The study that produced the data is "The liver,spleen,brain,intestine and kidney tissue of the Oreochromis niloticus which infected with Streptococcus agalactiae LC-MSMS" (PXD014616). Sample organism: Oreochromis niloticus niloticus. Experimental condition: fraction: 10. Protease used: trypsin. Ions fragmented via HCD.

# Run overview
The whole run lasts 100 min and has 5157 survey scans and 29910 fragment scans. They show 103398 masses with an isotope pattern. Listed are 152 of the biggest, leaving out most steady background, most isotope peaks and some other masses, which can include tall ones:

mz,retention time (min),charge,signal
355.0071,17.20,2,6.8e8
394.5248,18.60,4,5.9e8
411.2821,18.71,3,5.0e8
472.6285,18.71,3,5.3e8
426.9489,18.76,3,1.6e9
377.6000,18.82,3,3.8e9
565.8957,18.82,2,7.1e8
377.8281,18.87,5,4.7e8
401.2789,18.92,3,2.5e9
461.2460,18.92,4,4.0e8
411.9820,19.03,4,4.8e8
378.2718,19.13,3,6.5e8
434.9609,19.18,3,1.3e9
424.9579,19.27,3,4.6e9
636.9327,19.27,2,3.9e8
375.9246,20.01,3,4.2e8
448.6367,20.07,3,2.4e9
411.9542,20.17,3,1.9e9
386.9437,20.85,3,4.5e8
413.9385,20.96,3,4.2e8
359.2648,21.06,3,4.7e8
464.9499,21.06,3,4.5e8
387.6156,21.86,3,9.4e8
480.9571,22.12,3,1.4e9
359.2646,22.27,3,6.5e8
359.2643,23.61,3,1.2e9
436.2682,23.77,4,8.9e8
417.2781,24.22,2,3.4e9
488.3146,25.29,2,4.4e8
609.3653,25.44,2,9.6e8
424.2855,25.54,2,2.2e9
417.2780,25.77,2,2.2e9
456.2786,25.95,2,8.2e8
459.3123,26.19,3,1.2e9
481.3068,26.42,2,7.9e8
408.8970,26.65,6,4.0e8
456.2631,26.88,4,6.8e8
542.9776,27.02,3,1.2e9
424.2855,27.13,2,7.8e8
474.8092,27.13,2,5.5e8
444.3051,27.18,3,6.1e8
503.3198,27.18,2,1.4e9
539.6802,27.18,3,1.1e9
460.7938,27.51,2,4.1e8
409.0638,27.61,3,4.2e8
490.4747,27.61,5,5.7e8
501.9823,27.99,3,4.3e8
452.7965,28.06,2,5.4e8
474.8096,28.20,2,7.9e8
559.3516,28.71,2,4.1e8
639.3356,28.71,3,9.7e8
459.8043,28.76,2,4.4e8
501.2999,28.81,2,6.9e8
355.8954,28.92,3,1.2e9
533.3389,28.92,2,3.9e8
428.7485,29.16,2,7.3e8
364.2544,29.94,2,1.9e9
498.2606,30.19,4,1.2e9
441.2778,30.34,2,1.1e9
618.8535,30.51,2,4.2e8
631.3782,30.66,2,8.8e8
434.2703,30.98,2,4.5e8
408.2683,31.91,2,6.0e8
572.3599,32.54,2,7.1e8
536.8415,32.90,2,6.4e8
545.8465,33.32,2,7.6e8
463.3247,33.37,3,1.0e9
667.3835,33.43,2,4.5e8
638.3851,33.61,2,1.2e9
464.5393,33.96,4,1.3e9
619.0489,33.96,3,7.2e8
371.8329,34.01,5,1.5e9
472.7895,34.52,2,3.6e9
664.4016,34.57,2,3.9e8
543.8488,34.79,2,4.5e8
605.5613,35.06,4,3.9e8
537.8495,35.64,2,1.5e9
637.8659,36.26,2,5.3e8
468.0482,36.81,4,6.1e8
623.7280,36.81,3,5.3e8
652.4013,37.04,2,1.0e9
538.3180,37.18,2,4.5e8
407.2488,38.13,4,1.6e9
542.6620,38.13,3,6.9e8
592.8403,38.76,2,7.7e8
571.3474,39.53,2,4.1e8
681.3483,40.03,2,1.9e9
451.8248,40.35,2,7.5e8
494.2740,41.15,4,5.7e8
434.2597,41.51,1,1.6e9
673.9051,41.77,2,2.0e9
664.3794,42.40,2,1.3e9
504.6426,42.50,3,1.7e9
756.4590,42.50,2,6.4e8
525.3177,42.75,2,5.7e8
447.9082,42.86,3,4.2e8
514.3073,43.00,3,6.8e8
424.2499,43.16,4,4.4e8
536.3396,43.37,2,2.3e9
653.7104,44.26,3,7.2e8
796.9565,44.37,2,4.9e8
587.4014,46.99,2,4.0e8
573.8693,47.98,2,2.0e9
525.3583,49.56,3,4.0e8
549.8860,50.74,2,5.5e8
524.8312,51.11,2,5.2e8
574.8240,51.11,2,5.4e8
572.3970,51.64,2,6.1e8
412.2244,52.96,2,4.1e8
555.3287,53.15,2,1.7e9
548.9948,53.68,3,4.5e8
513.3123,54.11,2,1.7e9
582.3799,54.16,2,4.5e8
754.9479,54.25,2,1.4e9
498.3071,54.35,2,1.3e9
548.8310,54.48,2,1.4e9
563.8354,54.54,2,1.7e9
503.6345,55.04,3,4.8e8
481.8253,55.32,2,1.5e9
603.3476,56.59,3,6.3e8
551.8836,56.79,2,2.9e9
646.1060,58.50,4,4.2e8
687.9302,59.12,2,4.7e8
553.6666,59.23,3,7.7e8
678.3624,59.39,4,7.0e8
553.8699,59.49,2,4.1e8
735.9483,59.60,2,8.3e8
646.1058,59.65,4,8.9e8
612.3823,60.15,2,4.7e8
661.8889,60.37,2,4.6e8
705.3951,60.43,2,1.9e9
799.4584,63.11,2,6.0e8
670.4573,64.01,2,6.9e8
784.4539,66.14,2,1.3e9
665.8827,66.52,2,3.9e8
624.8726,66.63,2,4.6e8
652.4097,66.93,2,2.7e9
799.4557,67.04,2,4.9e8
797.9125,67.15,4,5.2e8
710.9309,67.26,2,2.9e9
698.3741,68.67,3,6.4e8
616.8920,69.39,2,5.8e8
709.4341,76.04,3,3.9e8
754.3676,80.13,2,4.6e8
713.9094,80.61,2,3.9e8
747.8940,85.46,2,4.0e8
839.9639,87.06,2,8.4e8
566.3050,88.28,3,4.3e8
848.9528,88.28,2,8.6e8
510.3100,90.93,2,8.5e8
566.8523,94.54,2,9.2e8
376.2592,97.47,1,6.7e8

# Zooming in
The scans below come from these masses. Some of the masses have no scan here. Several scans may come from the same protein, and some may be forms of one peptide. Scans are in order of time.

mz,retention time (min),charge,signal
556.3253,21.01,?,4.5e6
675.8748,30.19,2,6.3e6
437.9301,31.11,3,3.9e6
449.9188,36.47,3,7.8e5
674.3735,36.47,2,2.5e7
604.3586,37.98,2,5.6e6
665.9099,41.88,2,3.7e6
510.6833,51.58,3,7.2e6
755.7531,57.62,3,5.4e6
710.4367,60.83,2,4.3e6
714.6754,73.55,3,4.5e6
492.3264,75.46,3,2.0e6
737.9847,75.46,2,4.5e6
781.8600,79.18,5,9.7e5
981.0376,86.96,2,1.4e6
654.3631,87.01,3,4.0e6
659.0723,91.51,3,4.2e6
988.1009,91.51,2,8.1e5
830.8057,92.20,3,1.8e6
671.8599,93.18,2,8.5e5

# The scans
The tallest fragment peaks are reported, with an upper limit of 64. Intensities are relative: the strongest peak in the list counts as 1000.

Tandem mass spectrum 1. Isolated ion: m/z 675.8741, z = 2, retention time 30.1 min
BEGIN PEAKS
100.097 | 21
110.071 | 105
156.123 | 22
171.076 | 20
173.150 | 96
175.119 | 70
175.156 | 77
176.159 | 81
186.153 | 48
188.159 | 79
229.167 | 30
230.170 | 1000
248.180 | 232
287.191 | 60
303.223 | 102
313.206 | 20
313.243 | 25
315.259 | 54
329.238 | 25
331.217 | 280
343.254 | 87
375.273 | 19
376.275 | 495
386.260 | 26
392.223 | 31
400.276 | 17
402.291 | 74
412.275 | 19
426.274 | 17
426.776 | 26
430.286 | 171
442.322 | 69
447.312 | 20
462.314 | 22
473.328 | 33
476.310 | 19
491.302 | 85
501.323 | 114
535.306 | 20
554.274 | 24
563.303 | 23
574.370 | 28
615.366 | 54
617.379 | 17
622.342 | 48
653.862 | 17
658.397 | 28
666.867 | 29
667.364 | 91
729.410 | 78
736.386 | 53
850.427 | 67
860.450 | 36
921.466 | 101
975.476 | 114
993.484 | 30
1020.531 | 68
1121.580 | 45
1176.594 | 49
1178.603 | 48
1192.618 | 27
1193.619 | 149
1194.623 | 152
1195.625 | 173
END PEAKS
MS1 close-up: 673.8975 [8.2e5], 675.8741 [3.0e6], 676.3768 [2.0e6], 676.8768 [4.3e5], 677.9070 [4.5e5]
Fragment annotation:
376.275 y1
491.302 y2
622.342 y3
736.386 y4
850.427 y5
921.466 y6
1020.531 y7
331.217 b1
430.286 b2
501.323 b3
615.366 b4
729.410 b5
860.450 b6
975.476 b7
412.275 b2-H2O
303.223 a1
402.291 a2
473.328 a3
666.867 precursor-H2O++
667.364 precursor-NH3++
230.170 whole tag
ID: (+229.16)-TVANNMDK(+229.16), 99%
From: NCK associated protein 1 like (NCKAP1L, A0A669EQ98)

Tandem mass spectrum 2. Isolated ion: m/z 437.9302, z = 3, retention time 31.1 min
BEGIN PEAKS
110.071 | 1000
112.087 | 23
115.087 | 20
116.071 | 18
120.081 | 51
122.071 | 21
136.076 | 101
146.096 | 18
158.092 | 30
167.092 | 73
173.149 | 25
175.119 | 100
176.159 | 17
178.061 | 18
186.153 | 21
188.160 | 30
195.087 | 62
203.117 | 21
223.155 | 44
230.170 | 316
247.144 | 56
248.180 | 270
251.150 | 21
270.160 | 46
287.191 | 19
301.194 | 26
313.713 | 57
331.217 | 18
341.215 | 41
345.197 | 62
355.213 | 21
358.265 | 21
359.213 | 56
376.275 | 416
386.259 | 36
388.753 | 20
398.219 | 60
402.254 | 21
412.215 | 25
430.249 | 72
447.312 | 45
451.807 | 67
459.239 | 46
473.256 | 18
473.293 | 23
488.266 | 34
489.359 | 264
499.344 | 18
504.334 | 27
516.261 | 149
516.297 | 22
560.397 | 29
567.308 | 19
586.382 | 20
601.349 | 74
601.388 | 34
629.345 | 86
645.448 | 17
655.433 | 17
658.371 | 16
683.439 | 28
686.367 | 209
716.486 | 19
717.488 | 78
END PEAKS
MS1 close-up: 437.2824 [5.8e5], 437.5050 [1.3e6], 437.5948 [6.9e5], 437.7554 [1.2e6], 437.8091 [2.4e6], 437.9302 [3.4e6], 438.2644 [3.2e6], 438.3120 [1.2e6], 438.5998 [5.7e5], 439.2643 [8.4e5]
Fragment annotation:
376.275 y1
489.359 y2
313.713 y3++
683.439 y4
345.197 b1
459.239 b2
516.261 b3
629.345 b4
686.367 b5
412.215 b6++
358.265 y1-H2O
488.266 a3
601.349 a4
658.371 a5
167.092 int GH-CO
195.087 int GH
223.155 int HI-CO
251.150 int HI
110.071 H immonium
230.170 whole tag
ID: (+229.16)-DNGLGHIK(+229.16), 98%
From: Inter-alpha-trypsin inhibitor heavy chain 3 (LOC106098933, I3KAS6)

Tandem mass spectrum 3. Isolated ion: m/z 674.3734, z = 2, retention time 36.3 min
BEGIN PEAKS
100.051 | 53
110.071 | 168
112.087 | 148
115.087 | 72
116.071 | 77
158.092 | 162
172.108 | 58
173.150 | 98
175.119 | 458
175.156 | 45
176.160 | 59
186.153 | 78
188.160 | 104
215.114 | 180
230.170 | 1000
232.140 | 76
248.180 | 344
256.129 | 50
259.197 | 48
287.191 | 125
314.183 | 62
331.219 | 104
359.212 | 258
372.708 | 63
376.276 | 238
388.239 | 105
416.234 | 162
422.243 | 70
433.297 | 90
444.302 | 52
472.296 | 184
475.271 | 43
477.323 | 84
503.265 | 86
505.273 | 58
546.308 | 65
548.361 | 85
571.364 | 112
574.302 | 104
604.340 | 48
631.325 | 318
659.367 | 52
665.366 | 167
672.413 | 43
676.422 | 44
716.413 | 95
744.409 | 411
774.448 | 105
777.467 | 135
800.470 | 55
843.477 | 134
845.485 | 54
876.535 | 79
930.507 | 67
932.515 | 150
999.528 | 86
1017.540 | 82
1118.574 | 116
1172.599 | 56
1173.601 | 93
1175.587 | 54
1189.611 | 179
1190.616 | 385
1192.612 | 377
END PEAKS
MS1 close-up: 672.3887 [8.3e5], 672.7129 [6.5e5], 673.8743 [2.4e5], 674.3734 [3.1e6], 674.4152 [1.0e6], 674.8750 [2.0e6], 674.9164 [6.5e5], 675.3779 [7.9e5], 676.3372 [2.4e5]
Fragment annotation:
175.119 y1
232.140 y2
505.273 y5
604.340 y6
359.212 y7++
774.448 y8
845.485 y9
932.515 y10
287.191 b1
416.234 b2
503.265 b3
574.302 b4
631.325 b5
744.409 b6
843.477 b7
930.507 b8
1017.540 b9
158.092 y1-NH3
215.114 y2-NH3
314.183 y3-NH3
999.528 b9-H2O
259.197 a1
388.239 a2
475.271 a3
546.308 a4
716.413 a6
665.366 precursor-H2O++
112.087 R-NH3 immonium
230.170 whole tag
ID: (+229.16)-GESAGLVSSVGR, 99%
From: Inter-alpha-trypsin inhibitor heavy chain 3 (LOC106098933, I3KAS6)

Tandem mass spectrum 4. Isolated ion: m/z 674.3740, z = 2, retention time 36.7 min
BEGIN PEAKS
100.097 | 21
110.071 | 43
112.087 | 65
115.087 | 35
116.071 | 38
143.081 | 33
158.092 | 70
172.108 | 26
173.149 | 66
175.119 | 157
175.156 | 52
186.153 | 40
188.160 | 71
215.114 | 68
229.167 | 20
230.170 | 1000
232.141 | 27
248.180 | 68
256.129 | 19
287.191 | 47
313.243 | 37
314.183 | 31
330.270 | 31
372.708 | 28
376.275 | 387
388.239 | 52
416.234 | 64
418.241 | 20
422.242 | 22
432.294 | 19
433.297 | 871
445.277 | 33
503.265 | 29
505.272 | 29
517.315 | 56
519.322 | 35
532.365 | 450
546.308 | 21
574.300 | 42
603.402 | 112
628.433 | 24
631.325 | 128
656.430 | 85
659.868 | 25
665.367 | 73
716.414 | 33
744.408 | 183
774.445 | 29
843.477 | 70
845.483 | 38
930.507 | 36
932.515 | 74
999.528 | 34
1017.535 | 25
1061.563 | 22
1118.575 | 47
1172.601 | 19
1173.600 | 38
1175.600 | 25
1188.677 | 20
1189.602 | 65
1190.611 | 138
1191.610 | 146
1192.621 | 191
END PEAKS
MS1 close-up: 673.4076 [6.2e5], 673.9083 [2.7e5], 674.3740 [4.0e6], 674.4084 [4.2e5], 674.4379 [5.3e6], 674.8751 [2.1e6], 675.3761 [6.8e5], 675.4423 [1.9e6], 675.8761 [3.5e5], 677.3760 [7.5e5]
Same precursor as scan 3 and at about the same time. The peaks in common include scan 3's b8, b9, y1, y2, y5, y8, y9 and y10.
Fragment annotation:
175.119 y1
232.141 y2
418.241 y4
505.272 y5
774.445 y8
845.483 y9
932.515 y10
1061.563 y11
287.191 b1
416.234 b2
503.265 b3
574.300 b4
631.325 b5
744.408 b6
843.477 b7
930.507 b8
1017.535 b9
158.092 y1-NH3
215.114 y2-NH3
314.183 y3-NH3
999.528 b9-H2O
388.239 a2
546.308 a4
716.414 a6
665.367 precursor-H2O++
112.087 R-NH3 immonium
230.170 whole tag
ID: (+229.16)-GESAGLVSSVGR, 99%
From: Inter-alpha-trypsin inhibitor heavy chain 3 (LOC106098933, I3KAS6)

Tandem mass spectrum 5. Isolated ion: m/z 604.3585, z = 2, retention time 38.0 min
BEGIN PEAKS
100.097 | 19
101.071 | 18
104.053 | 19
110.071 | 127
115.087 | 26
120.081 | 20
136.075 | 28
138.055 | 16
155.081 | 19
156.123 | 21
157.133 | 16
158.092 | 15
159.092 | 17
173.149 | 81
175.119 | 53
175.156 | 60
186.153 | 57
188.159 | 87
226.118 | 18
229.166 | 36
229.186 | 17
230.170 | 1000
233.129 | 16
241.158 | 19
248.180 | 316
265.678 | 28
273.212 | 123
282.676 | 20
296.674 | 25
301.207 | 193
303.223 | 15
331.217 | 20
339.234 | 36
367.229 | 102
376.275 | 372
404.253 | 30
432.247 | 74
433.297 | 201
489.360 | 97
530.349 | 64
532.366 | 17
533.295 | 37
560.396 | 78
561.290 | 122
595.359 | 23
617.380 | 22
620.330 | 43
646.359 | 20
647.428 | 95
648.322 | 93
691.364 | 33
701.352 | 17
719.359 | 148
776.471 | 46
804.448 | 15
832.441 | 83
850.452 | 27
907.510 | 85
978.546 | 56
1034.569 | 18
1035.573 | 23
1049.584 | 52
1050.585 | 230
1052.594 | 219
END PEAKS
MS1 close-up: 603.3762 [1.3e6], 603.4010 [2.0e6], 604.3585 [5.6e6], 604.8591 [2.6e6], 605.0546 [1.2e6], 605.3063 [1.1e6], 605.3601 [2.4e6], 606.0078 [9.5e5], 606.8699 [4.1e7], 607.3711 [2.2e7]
Fragment annotation:
376.275 y1
489.360 y2
560.396 y3
647.428 y4
776.471 y5
907.510 y6
301.207 b1
432.247 b2
561.290 b3
648.322 b4
719.359 b5
832.441 b6
701.352 b5-H2O
273.212 a1
404.253 a2
533.295 a3
620.330 a4
691.364 a5
804.448 a6
595.359 precursor-H2O++
104.053 M immonium
230.170 whole tag
ID: (+229.16)-AMESAIK(+229.16), 99%
From: NCK associated protein 1 like (NCKAP1L, A0A669EQ98)

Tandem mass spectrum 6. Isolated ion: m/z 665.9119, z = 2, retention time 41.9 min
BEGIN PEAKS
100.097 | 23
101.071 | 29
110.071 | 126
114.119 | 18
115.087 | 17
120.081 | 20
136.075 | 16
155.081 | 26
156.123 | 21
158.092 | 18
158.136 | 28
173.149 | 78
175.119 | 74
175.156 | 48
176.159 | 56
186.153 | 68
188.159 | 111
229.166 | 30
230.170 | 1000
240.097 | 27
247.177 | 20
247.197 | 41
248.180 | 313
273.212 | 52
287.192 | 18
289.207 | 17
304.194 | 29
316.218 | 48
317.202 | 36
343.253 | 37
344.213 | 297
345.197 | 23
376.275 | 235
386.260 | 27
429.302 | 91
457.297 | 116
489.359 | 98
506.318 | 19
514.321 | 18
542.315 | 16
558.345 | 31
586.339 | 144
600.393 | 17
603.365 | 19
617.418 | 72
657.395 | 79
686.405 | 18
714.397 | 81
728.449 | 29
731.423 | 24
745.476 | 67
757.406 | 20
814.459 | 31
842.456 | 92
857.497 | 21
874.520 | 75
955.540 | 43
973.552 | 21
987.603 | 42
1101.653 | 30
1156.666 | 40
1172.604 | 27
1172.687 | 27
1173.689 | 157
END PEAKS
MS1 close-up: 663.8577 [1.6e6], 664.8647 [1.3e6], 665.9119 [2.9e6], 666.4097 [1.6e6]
Fragment annotation:
376.275 y1
489.359 y2
617.418 y3
745.476 y4
874.520 y5
987.603 y6
344.213 b1
457.297 b2
586.339 b3
714.397 b4
842.456 b5
955.540 b6
600.393 y3-NH3
728.449 y4-NH3
857.497 y5-NH3
316.218 a1
429.302 a2
558.345 a3
686.405 a4
814.459 a5
657.395 precursor-NH3++
101.071 Q immonium
230.170 whole tag
ID: (+229.16)-NIEQQLK(+229.16), 90%
From: NCK associated protein 1 like (NCKAP1L, A0A669EQ98)

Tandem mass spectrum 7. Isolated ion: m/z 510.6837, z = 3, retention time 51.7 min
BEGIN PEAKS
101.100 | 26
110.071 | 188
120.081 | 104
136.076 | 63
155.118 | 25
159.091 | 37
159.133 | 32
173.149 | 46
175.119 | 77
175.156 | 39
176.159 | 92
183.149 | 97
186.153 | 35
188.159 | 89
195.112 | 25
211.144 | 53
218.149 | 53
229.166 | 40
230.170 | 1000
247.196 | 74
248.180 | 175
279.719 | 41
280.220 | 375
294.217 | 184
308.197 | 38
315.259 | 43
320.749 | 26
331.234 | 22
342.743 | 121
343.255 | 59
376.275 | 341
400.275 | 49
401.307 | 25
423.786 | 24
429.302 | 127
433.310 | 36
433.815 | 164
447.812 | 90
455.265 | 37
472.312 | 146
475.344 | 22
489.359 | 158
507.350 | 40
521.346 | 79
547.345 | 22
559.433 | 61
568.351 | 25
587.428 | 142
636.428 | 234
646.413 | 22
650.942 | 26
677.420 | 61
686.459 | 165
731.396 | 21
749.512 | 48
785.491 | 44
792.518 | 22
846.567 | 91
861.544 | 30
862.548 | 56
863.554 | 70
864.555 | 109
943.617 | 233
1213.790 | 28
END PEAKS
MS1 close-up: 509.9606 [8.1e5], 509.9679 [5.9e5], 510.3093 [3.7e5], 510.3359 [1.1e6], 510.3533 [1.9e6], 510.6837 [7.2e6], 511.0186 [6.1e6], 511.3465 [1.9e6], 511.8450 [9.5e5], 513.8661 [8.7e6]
Fragment annotation:
376.275 y1
489.359 y2
636.428 y3
749.512 y4
846.567 y5
423.786 y5++
943.617 y6
472.312 y6++
587.428 b1
294.217 b1++
342.743 b2++
447.812 b4++
521.346 b5++
559.433 a1
308.197 int PPI
455.265 int PPIF
568.351 int PPIFL
120.081 F immonium
230.170 whole tag
ID: (+229.16)-K(+229.16)PPIFLK(+229.16), 99%
From: Fumarylacetoacetate hydrolase domain containing 2A (FAHD2A, A0A669EKU9)

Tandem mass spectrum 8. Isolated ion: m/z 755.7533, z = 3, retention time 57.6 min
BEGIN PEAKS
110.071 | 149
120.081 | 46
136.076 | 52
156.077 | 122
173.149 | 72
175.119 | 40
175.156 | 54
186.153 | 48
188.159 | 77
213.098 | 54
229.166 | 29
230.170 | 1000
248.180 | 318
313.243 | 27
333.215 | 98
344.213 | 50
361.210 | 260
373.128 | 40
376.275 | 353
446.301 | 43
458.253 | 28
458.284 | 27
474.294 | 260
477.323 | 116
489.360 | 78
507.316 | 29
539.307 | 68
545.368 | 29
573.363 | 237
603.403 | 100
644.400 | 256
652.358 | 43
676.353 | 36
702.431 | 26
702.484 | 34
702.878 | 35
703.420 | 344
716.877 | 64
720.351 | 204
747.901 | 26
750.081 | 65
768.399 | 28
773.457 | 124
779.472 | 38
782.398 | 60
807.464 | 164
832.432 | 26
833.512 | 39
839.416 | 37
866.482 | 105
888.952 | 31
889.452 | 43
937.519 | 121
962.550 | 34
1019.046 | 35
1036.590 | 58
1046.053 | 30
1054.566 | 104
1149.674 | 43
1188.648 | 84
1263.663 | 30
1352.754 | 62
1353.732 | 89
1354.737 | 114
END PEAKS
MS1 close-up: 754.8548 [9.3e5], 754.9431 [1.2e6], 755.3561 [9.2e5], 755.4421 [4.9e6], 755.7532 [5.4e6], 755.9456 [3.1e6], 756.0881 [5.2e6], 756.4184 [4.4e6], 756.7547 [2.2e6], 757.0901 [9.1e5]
Fragment annotation:
376.275 y1
489.360 y2
603.403 y3
833.512 y5
962.550 y6
1188.648 y8
773.457 y9++
344.213 b1
458.253 b2
720.351 b4
539.307 b5++
652.358 b7++
716.877 b8++
782.398 b9++
888.952 b11++
750.081 precursor-NH3+++
120.081 F immonium
230.170 whole tag
889.452 b11++ 13C
ID: (+229.16)-NNFDK(+229.16)PEEMVNLK(+229.16), 99%
From: NCK associated protein 1 like (NCKAP1L, A0A669EQ98)
Likely co-fragmented peptide: (+229.16)-MLVAYPQTK(+229.16)/2 at m/z 754.95, with b2 474.294, y2 477.323, b3 573.363, b4 644.400, y4 702.431, b5 807.464

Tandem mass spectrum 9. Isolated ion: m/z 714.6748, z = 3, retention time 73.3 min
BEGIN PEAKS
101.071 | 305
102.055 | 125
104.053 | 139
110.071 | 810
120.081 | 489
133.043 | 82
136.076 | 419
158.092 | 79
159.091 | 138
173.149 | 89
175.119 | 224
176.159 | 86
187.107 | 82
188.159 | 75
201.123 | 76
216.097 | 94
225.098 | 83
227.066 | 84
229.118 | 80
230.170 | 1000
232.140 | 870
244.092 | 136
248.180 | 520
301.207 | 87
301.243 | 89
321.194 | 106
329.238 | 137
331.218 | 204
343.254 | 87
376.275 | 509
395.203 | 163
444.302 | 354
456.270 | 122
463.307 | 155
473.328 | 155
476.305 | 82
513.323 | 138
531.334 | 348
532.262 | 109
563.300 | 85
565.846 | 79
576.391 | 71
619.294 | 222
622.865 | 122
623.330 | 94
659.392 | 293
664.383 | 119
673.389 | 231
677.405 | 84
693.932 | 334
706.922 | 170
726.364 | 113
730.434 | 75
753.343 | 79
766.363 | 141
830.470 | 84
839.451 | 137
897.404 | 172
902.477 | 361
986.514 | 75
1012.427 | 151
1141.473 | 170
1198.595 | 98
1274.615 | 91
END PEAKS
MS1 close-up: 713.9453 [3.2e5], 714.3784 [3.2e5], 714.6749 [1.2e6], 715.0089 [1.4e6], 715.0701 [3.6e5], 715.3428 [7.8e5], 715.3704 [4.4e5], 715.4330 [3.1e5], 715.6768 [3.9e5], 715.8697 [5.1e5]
Fragment annotation:
175.119 y1
232.140 y2
395.203 y3
532.262 y4
619.294 y5
766.363 y6
897.404 y7
1012.427 y8
1141.473 y9
331.218 b1
444.302 b2
531.334 b3
659.392 b4
902.477 b6
158.092 y1-NH3
513.323 b3-H2O
201.123 int LS
216.097 int SQ
225.098 int SH
229.118 int VE
244.092 int QD
101.071 Q immonium
102.055 E immonium
104.053 M immonium
110.071 H immonium
120.081 F immonium
136.076 Y immonium
230.170 whole tag
ID: (+229.16)-TLSQQDVEDMFSHYGR, 99%
From: ELAV-like protein (LOC100695900, I3J570)

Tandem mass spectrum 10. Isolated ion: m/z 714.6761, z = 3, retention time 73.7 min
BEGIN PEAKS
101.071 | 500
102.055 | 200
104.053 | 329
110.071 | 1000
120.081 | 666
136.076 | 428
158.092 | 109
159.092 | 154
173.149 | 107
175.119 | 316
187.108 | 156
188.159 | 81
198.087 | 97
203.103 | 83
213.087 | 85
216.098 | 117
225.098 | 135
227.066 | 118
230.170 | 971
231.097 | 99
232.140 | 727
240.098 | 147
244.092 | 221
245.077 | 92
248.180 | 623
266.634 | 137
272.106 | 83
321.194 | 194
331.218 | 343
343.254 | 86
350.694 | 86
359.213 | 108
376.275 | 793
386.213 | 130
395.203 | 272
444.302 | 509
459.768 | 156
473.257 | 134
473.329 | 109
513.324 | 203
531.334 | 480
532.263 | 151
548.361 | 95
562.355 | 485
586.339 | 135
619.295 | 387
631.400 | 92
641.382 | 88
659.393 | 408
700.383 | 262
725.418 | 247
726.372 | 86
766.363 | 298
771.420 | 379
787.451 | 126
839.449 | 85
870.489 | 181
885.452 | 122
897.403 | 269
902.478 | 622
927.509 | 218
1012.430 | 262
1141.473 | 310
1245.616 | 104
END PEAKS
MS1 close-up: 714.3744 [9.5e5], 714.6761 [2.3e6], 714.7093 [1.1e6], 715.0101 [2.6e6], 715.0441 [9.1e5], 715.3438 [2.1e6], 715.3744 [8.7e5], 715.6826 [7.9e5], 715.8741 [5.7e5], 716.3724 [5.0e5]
Same precursor as scan 9 and at about the same time. Recurring here: scan 9's y2, y3, y4, y5, y6, y7, y8 and y9.
Fragment annotation:
175.119 y1
232.140 y2
395.203 y3
532.263 y4
266.634 y4++
619.295 y5
766.363 y6
897.403 y7
1012.430 y8
1141.473 y9
331.218 b1
444.302 b2
531.334 b3
659.393 b4
787.451 b5
902.478 b6
1245.616 b9
158.092 y1-NH3
513.324 b3-H2O
641.382 b4-H2O
885.452 b6-NH3
631.400 a4
198.087 int SQ-H2O
216.098 int SQ
225.098 int SH
227.066 int ED-H2O
244.092 int QD
245.077 int ED
101.071 Q immonium
102.055 E immonium
104.053 M immonium
110.071 H immonium
120.081 F immonium
136.076 Y immonium
230.170 whole tag
ID: (+229.16)-TLSQQDVEDMFSHYGR, 99%
From: ELAV-like protein (LOC100695900, I3J570)

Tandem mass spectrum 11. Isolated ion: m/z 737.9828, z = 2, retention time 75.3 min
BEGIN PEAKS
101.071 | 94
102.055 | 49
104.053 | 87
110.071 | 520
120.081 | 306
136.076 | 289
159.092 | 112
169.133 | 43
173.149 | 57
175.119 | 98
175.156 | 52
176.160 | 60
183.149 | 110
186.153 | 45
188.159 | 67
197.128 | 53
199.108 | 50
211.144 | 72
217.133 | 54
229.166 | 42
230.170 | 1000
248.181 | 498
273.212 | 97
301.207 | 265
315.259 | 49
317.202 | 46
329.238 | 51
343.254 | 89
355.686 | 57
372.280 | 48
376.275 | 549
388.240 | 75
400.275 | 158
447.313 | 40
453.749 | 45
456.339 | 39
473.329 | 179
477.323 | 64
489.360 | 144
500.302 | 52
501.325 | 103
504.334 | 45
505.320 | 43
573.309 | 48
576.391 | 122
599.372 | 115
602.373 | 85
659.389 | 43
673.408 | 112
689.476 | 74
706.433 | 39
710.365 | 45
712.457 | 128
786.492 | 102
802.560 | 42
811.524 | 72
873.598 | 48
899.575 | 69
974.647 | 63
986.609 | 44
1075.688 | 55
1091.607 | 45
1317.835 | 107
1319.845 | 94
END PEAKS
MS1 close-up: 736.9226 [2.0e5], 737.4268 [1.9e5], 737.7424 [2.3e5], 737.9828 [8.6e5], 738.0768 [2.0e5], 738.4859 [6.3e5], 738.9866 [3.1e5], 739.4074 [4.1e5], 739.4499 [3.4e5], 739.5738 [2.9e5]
Fragment annotation:
376.275 y1
489.360 y2
576.391 y3
689.476 y4
802.560 y5
873.598 y6
974.647 y7
1075.688 y8
301.207 b1
400.275 b2
501.325 b3
602.373 b4
673.408 b5
786.492 b6
899.575 b7
986.609 b8
273.212 a1
372.280 a2
473.329 a3
230.170 whole tag
ID: (+229.16)-AVTTALLSLK(+229.16), 99%
From: NCK associated protein 1 like (NCKAP1L, A0A669EQ98)

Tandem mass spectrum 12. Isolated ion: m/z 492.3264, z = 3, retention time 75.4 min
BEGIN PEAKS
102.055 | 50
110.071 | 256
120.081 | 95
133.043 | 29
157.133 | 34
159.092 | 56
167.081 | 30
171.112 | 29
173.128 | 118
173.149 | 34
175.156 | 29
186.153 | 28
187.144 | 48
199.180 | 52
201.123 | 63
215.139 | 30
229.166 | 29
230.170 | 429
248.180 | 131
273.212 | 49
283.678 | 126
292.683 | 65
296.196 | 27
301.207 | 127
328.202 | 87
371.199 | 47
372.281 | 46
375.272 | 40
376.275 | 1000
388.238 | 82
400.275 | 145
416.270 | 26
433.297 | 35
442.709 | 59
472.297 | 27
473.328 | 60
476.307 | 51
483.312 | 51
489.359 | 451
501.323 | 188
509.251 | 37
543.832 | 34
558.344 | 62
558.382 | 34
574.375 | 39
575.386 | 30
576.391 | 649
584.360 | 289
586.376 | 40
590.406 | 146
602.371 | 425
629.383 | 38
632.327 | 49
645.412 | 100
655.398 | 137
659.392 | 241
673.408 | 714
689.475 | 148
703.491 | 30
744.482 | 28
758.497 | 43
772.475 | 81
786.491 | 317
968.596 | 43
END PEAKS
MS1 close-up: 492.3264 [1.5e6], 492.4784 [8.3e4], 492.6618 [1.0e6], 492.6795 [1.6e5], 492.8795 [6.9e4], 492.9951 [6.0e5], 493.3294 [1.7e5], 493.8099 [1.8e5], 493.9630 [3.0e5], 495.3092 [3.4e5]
Same neutral mass as scan 11, at another charge and at about the same time. Recurring here: that scan's b3, b4, b5, b6, y1, y2, y3 and y4.
Fragment annotation:
376.275 y1
489.359 y2
576.391 y3
689.475 y4
301.207 b1
400.275 b2
501.323 b3
602.371 b4
673.408 b5
786.491 b6
558.382 y3-H2O
483.312 b3-H2O
584.360 b4-H2O
655.398 b5-H2O
968.596 b8-H2O
273.212 a1
372.281 a2
473.328 a3
574.375 a4
645.412 a5
758.497 a6
173.128 int VT-CO
201.123 int VT
230.170 whole tag
ID: (+229.16)-AVTTALLSLK(+229.16), 99%
From: NCK associated protein 1 like (NCKAP1L, A0A669EQ98)

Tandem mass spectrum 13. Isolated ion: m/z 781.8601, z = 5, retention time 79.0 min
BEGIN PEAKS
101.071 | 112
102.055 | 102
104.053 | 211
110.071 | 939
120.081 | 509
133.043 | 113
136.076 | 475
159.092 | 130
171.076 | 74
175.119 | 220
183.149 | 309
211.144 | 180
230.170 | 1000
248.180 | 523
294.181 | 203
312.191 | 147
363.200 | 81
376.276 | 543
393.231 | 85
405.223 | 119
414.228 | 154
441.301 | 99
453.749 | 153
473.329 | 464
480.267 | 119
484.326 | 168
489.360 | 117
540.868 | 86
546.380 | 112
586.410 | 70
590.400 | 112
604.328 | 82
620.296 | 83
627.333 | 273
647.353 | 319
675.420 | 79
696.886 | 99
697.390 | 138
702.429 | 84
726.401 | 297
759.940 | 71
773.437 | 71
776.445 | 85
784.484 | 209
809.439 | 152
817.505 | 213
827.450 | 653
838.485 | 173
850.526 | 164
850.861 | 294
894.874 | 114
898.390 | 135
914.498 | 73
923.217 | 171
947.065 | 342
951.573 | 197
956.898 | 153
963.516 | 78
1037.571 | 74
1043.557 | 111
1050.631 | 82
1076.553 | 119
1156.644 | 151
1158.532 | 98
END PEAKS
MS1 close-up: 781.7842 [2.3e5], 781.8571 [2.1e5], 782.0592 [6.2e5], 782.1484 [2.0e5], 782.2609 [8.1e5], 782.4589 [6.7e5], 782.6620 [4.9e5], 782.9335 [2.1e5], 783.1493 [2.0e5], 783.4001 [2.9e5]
Fragment annotation:
376.276 y1
473.329 y2
484.326 y4++
540.868 y5++
590.400 y6++
947.065 y13++
784.484 y15+++
817.505 y16+++
850.526 y17+++
923.217 y19+++
956.898 y20+++
393.231 b1
480.267 b2
627.333 b3
726.401 b4
827.450 b5
809.439 b5-H2O
183.149 int PL-CO
211.144 int PL
294.181 int TPL-H2O
312.191 int TPL
102.055 E immonium
104.053 M immonium
110.071 H immonium
120.081 F immonium
136.076 Y immonium
230.170 whole tag
850.861 y17+++ 13C
ID: (+229.16)-YSFVTPLTSMVVTK(+229.16)PLGETTDVLHK(+229.16)PK(+229.16), 99%
From: Inter-alpha-trypsin inhibitor heavy chain 3 (LOC106098933, I3KAS6)

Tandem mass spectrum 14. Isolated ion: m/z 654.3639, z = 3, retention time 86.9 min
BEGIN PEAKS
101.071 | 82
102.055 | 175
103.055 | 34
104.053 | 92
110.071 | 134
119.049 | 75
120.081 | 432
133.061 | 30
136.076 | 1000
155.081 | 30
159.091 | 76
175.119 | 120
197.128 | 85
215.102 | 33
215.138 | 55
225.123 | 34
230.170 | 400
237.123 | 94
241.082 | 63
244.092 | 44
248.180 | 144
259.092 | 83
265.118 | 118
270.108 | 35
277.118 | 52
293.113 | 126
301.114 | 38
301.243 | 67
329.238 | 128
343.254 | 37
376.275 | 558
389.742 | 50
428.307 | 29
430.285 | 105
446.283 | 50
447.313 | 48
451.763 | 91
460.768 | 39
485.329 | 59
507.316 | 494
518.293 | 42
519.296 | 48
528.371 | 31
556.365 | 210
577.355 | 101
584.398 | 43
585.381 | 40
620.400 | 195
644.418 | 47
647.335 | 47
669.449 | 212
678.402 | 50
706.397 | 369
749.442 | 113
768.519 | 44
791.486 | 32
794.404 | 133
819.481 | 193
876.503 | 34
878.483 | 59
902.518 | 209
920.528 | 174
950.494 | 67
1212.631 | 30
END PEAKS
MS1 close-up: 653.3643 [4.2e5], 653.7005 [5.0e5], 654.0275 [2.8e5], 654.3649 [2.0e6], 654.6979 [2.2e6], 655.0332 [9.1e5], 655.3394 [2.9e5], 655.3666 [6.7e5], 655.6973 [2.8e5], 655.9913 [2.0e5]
Fragment annotation:
376.275 y1
507.316 y2
620.400 y3
749.442 y4
878.483 y5
329.238 b1
430.285 b2
577.355 b3
706.397 b4
819.481 b5
920.528 b6
1212.631 b8
902.518 b6-H2O
301.243 a1
678.402 a4
791.486 a5
197.128 int LT-H2O
215.138 int LT
237.123 int TY-CO
241.082 int EE-H2O
259.092 int EE
265.118 int TY
277.118 int FE
293.113 int YE
102.055 E immonium
104.053 M immonium
120.081 F immonium
136.076 Y immonium
230.170 whole tag
ID: (+229.16)-VTFELTYEELMK(+229.16), 99%
From: Inter-alpha-trypsin inhibitor heavy chain 3 (LOC106098933, I3KAS6)

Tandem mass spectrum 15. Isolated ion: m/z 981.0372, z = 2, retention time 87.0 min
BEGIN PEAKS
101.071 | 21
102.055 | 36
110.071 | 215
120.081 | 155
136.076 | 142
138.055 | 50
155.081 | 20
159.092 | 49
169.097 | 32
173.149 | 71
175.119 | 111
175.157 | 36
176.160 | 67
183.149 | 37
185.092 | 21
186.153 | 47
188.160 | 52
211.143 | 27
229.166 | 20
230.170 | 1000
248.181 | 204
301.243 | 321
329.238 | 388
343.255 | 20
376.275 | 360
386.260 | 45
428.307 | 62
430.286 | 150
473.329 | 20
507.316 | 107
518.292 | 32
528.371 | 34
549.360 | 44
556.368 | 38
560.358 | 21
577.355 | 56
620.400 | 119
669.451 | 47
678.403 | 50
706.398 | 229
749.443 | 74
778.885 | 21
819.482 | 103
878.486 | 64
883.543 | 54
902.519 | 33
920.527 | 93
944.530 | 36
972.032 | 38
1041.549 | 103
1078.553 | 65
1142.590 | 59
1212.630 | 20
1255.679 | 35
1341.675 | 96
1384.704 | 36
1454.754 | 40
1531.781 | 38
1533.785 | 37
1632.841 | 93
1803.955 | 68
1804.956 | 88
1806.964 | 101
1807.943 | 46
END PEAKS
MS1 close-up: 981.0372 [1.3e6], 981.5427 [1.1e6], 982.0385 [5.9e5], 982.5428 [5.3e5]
Same neutral mass as scan 14, in a different charge state and at about the same time. The peaks in common include that scan's b5, b6, b8, y1, y2, y3, y4 and y5.
Fragment annotation:
376.275 y1
507.316 y2
620.400 y3
749.443 y4
878.486 y5
1041.549 y6
1142.590 y7
1255.679 y8
1531.781 y10
1632.841 y11
329.238 b1
430.286 b2
577.355 b3
706.398 b4
819.482 b5
920.527 b6
1212.630 b8
1341.675 b9
1454.754 b10
902.519 b6-H2O
301.243 a1
549.360 a3
678.403 a4
972.032 precursor-H2O++
102.055 E immonium
120.081 F immonium
136.076 Y immonium
230.170 whole tag
ID: (+229.16)-VTFELTYEELMK(+229.16), 99%
From: Inter-alpha-trypsin inhibitor heavy chain 3 (LOC106098933, I3KAS6)

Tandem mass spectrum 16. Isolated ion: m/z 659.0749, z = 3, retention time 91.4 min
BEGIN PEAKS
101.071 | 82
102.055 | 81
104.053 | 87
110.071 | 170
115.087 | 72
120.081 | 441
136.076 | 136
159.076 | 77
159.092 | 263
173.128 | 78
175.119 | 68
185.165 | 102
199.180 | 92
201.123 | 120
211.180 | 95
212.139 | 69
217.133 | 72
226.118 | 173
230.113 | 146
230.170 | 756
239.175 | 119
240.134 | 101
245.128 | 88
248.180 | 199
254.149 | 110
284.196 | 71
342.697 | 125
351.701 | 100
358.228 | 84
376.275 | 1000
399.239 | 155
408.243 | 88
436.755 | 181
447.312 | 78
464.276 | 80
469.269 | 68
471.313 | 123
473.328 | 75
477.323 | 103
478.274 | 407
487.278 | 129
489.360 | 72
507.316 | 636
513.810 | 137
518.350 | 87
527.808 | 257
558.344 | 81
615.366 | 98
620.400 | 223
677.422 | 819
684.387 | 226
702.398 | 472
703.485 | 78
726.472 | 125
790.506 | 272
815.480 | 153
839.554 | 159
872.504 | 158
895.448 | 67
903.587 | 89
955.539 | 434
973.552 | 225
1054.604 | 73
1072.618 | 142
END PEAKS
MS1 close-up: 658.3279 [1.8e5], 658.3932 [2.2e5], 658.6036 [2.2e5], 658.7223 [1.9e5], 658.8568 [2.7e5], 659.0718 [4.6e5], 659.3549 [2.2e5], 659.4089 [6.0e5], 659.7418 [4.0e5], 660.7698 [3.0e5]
Fragment annotation:
376.275 y1
507.316 y2
620.400 y3
677.422 y4
790.506 y5
903.587 y6
358.228 b2
471.313 b3
558.344 b4
615.366 b5
702.398 b6
815.480 b7
872.504 b8
973.552 b9
1072.618 b10
684.387 b6-H2O
955.539 b9-H2O
1054.604 b10-H2O
159.076 int GT
173.128 int LS-CO
201.123 int LS
284.196 int ILG
104.053 M immonium
230.170 whole tag
ID: (+229.16)-GALSGSLGTVILGLMK(+229.16), 75% / none of these, 25%

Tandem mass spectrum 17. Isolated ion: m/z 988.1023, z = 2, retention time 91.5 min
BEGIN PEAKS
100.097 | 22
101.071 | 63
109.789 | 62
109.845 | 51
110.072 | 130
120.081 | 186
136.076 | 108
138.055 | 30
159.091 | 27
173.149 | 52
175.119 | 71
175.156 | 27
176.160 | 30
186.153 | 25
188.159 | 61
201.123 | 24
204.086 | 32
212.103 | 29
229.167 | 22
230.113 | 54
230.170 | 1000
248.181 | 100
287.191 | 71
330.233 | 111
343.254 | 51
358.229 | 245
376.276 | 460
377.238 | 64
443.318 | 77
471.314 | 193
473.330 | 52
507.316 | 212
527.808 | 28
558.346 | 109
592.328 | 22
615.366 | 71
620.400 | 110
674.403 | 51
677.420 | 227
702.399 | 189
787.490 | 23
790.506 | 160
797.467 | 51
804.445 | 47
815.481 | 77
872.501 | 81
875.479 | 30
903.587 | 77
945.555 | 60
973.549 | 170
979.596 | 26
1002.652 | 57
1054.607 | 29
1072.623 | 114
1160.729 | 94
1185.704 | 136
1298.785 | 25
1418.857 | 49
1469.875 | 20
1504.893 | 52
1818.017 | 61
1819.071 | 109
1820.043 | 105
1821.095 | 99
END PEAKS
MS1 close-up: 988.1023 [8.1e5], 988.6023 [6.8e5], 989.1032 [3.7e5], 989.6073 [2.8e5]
Fragment annotation:
376.276 y1
507.316 y2
620.400 y3
677.420 y4
790.506 y5
903.587 y6
1002.652 y7
1160.729 y9
1504.893 y13
287.191 b1
358.229 b2
471.314 b3
558.346 b4
615.366 b5
702.399 b6
815.481 b7
872.501 b8
973.549 b9
1072.623 b10
1185.704 b11
1298.785 b12
797.467 b7-H2O
1054.607 b10-H2O
330.233 a2
443.318 a3
674.403 a6
787.490 a7
945.555 a9
979.596 precursor-NH3++
201.123 int LS
230.170 whole tag
ID: (+229.16)-GALSGSLGTVILGLMK(+229.16), 75% / none of these, 25%

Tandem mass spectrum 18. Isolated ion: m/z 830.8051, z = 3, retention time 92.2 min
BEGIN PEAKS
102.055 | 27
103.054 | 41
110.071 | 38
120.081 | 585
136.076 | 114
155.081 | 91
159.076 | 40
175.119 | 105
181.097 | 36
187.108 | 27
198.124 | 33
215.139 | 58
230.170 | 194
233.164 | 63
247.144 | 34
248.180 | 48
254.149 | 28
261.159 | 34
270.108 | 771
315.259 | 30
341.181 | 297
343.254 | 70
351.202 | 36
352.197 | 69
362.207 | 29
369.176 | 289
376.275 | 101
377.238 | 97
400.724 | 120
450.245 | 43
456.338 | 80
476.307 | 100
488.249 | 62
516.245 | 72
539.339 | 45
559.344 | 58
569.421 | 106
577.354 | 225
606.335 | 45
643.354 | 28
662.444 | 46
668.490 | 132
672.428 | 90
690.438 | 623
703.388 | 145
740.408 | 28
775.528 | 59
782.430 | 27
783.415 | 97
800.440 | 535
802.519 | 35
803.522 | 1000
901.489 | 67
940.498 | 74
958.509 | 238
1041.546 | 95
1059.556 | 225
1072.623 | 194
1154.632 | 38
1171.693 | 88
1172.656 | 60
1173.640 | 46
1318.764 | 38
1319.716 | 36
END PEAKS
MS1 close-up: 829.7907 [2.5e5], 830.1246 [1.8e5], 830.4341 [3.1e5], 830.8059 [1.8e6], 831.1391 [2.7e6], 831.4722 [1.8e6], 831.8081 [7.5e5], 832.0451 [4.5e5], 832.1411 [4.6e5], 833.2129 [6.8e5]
Fragment annotation:
175.119 y1
450.245 y4
606.335 y6
703.388 y7
352.197 y7++
800.440 y8
400.724 y8++
901.489 y9
958.509 y10
1059.556 y11
1319.716 y13
377.238 b1
476.307 b2
577.354 b3
690.438 b4
803.522 b5
1072.623 b8
1171.693 b9
1318.764 b10
783.415 y8-NH3
940.498 y10-H2O
1041.546 y11-H2O
1154.632 y12-H2O
559.344 b3-H2O
672.428 b4-H2O
662.444 a4
775.528 a5
155.081 int PG
159.076 int TG
215.139 int TL
233.164 int FL-CO
247.144 int VF
254.149 int PGV
261.159 int FL
270.108 int PGD
351.202 int PPGV
362.207 int FLT
369.176 int PGDV
516.245 int PGDVF
120.081 F immonium
230.170 whole tag
ID: (+229.16)-FVTLIPGDVFLTGTPPGVGAFR, 99%
From: Fumarylacetoacetate hydrolase domain containing 2A (FAHD2A, A0A669EKU9)

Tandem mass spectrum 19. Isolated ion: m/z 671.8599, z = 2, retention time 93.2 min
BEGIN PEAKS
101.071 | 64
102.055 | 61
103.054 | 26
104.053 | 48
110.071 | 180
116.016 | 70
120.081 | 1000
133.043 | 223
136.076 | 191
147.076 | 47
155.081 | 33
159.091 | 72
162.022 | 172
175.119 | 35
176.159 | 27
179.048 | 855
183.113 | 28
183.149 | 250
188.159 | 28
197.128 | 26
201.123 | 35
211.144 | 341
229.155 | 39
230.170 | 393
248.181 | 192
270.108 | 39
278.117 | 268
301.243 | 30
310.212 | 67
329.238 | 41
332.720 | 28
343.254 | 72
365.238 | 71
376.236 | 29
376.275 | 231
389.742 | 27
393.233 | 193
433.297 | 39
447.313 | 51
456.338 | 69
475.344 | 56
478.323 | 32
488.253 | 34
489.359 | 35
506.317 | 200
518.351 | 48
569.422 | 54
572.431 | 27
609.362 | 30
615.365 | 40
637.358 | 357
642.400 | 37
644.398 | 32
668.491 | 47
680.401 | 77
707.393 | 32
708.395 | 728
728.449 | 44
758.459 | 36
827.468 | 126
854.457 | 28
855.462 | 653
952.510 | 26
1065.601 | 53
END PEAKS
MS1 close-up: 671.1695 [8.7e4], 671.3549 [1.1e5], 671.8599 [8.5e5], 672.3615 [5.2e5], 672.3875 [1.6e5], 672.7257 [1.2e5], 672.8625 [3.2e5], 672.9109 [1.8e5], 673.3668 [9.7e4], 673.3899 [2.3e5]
Fragment annotation:
179.048 y1
278.117 y2
488.253 y4
393.233 b1
506.317 b2
637.358 b3
708.395 b4
855.462 b5
952.510 b6
1065.601 b7
365.238 a1
478.323 a2
609.362 a3
680.401 a4
827.468 a5
183.149 int PL-CO
211.144 int PL
310.212 int PLV
104.053 M immonium
120.081 F immonium
133.043 C(cam) immonium
136.076 Y immonium
230.170 whole tag
ID: (+229.16)-YLMAFPLVC(+57.02), 99%
From: NCK associated protein 1 like (NCKAP1L, A0A669EQ98)

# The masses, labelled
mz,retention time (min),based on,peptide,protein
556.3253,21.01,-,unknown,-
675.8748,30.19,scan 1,(+229.16)-TVANNMDK(+229.16),NCKAP1L
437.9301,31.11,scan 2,(+229.16)-DNGLGHIK(+229.16),Inter-alpha-trypsin inhibitor heavy chain 3 (I3KAS6)
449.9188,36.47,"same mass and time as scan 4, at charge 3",(+229.16)-GESAGLVSSVGR,Inter-alpha-trypsin inhibitor heavy chain 3 (I3KAS6)
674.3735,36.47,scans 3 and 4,(+229.16)-GESAGLVSSVGR,Inter-alpha-trypsin inhibitor heavy chain 3 (I3KAS6)
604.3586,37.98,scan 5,(+229.16)-AMESAIK(+229.16),NCKAP1L
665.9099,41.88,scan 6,(+229.16)-NIEQQLK(+229.16),NCKAP1L
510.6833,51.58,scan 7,(+229.16)-K(+229.16)PPIFLK(+229.16),FAHD2A
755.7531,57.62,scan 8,(+229.16)-NNFDK(+229.16)PEEMVNLK(+229.16),NCKAP1L
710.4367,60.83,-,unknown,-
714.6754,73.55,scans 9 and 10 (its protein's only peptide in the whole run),(+229.16)-TLSQQDVEDMFSHYGR,ELAV-like protein (I3J570) (rests on one peptide)
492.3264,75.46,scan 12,(+229.16)-AVTTALLSLK(+229.16),NCKAP1L
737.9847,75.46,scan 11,(+229.16)-AVTTALLSLK(+229.16),NCKAP1L
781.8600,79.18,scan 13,(+229.16)-YSFVTPLTSMVVTK(+229.16)PLGETTDVLHK(+229.16)PK(+229.16),Inter-alpha-trypsin inhibitor heavy chain 3 (I3KAS6)
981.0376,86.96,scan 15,(+229.16)-VTFELTYEELMK(+229.16),Inter-alpha-trypsin inhibitor heavy chain 3 (I3KAS6)
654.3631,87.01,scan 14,(+229.16)-VTFELTYEELMK(+229.16),Inter-alpha-trypsin inhibitor heavy chain 3 (I3KAS6)
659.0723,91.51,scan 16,(+229.16)-GALSGSLGTVILGLMK(+229.16) (uncertain),-
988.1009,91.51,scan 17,(+229.16)-GALSGSLGTVILGLMK(+229.16) (uncertain),-
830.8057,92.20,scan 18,(+229.16)-FVTLIPGDVFLTGTPPGVGAFR,FAHD2A
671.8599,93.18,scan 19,(+229.16)-YLMAFPLVC(+57.02),NCKAP1L

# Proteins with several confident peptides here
- Scans 1, 5, 6, 8, 11, 12 and 19: 6 peptides of NCK associated protein 1 like (NCKAP1L, A0A669EQ98). These scans cover residues 46-52, 196-205, 560-568, 665-672, 877-889 and 1045-1051 of its 1123 residues.
- Scans 2, 3, 4, 13, 14 and 15: 4 peptides of Inter-alpha-trypsin inhibitor heavy chain 3 (LOC106098933, I3KAS6). These scans cover residues 106-117, 134-145, 240-247 and 559-585 of its 868 residues.
- Scans 7 and 18: 2 peptides of Fumarylacetoacetate hydrolase domain containing 2A (FAHD2A, A0A669EKU9). These scans cover residues 316-344 of its 364 residues.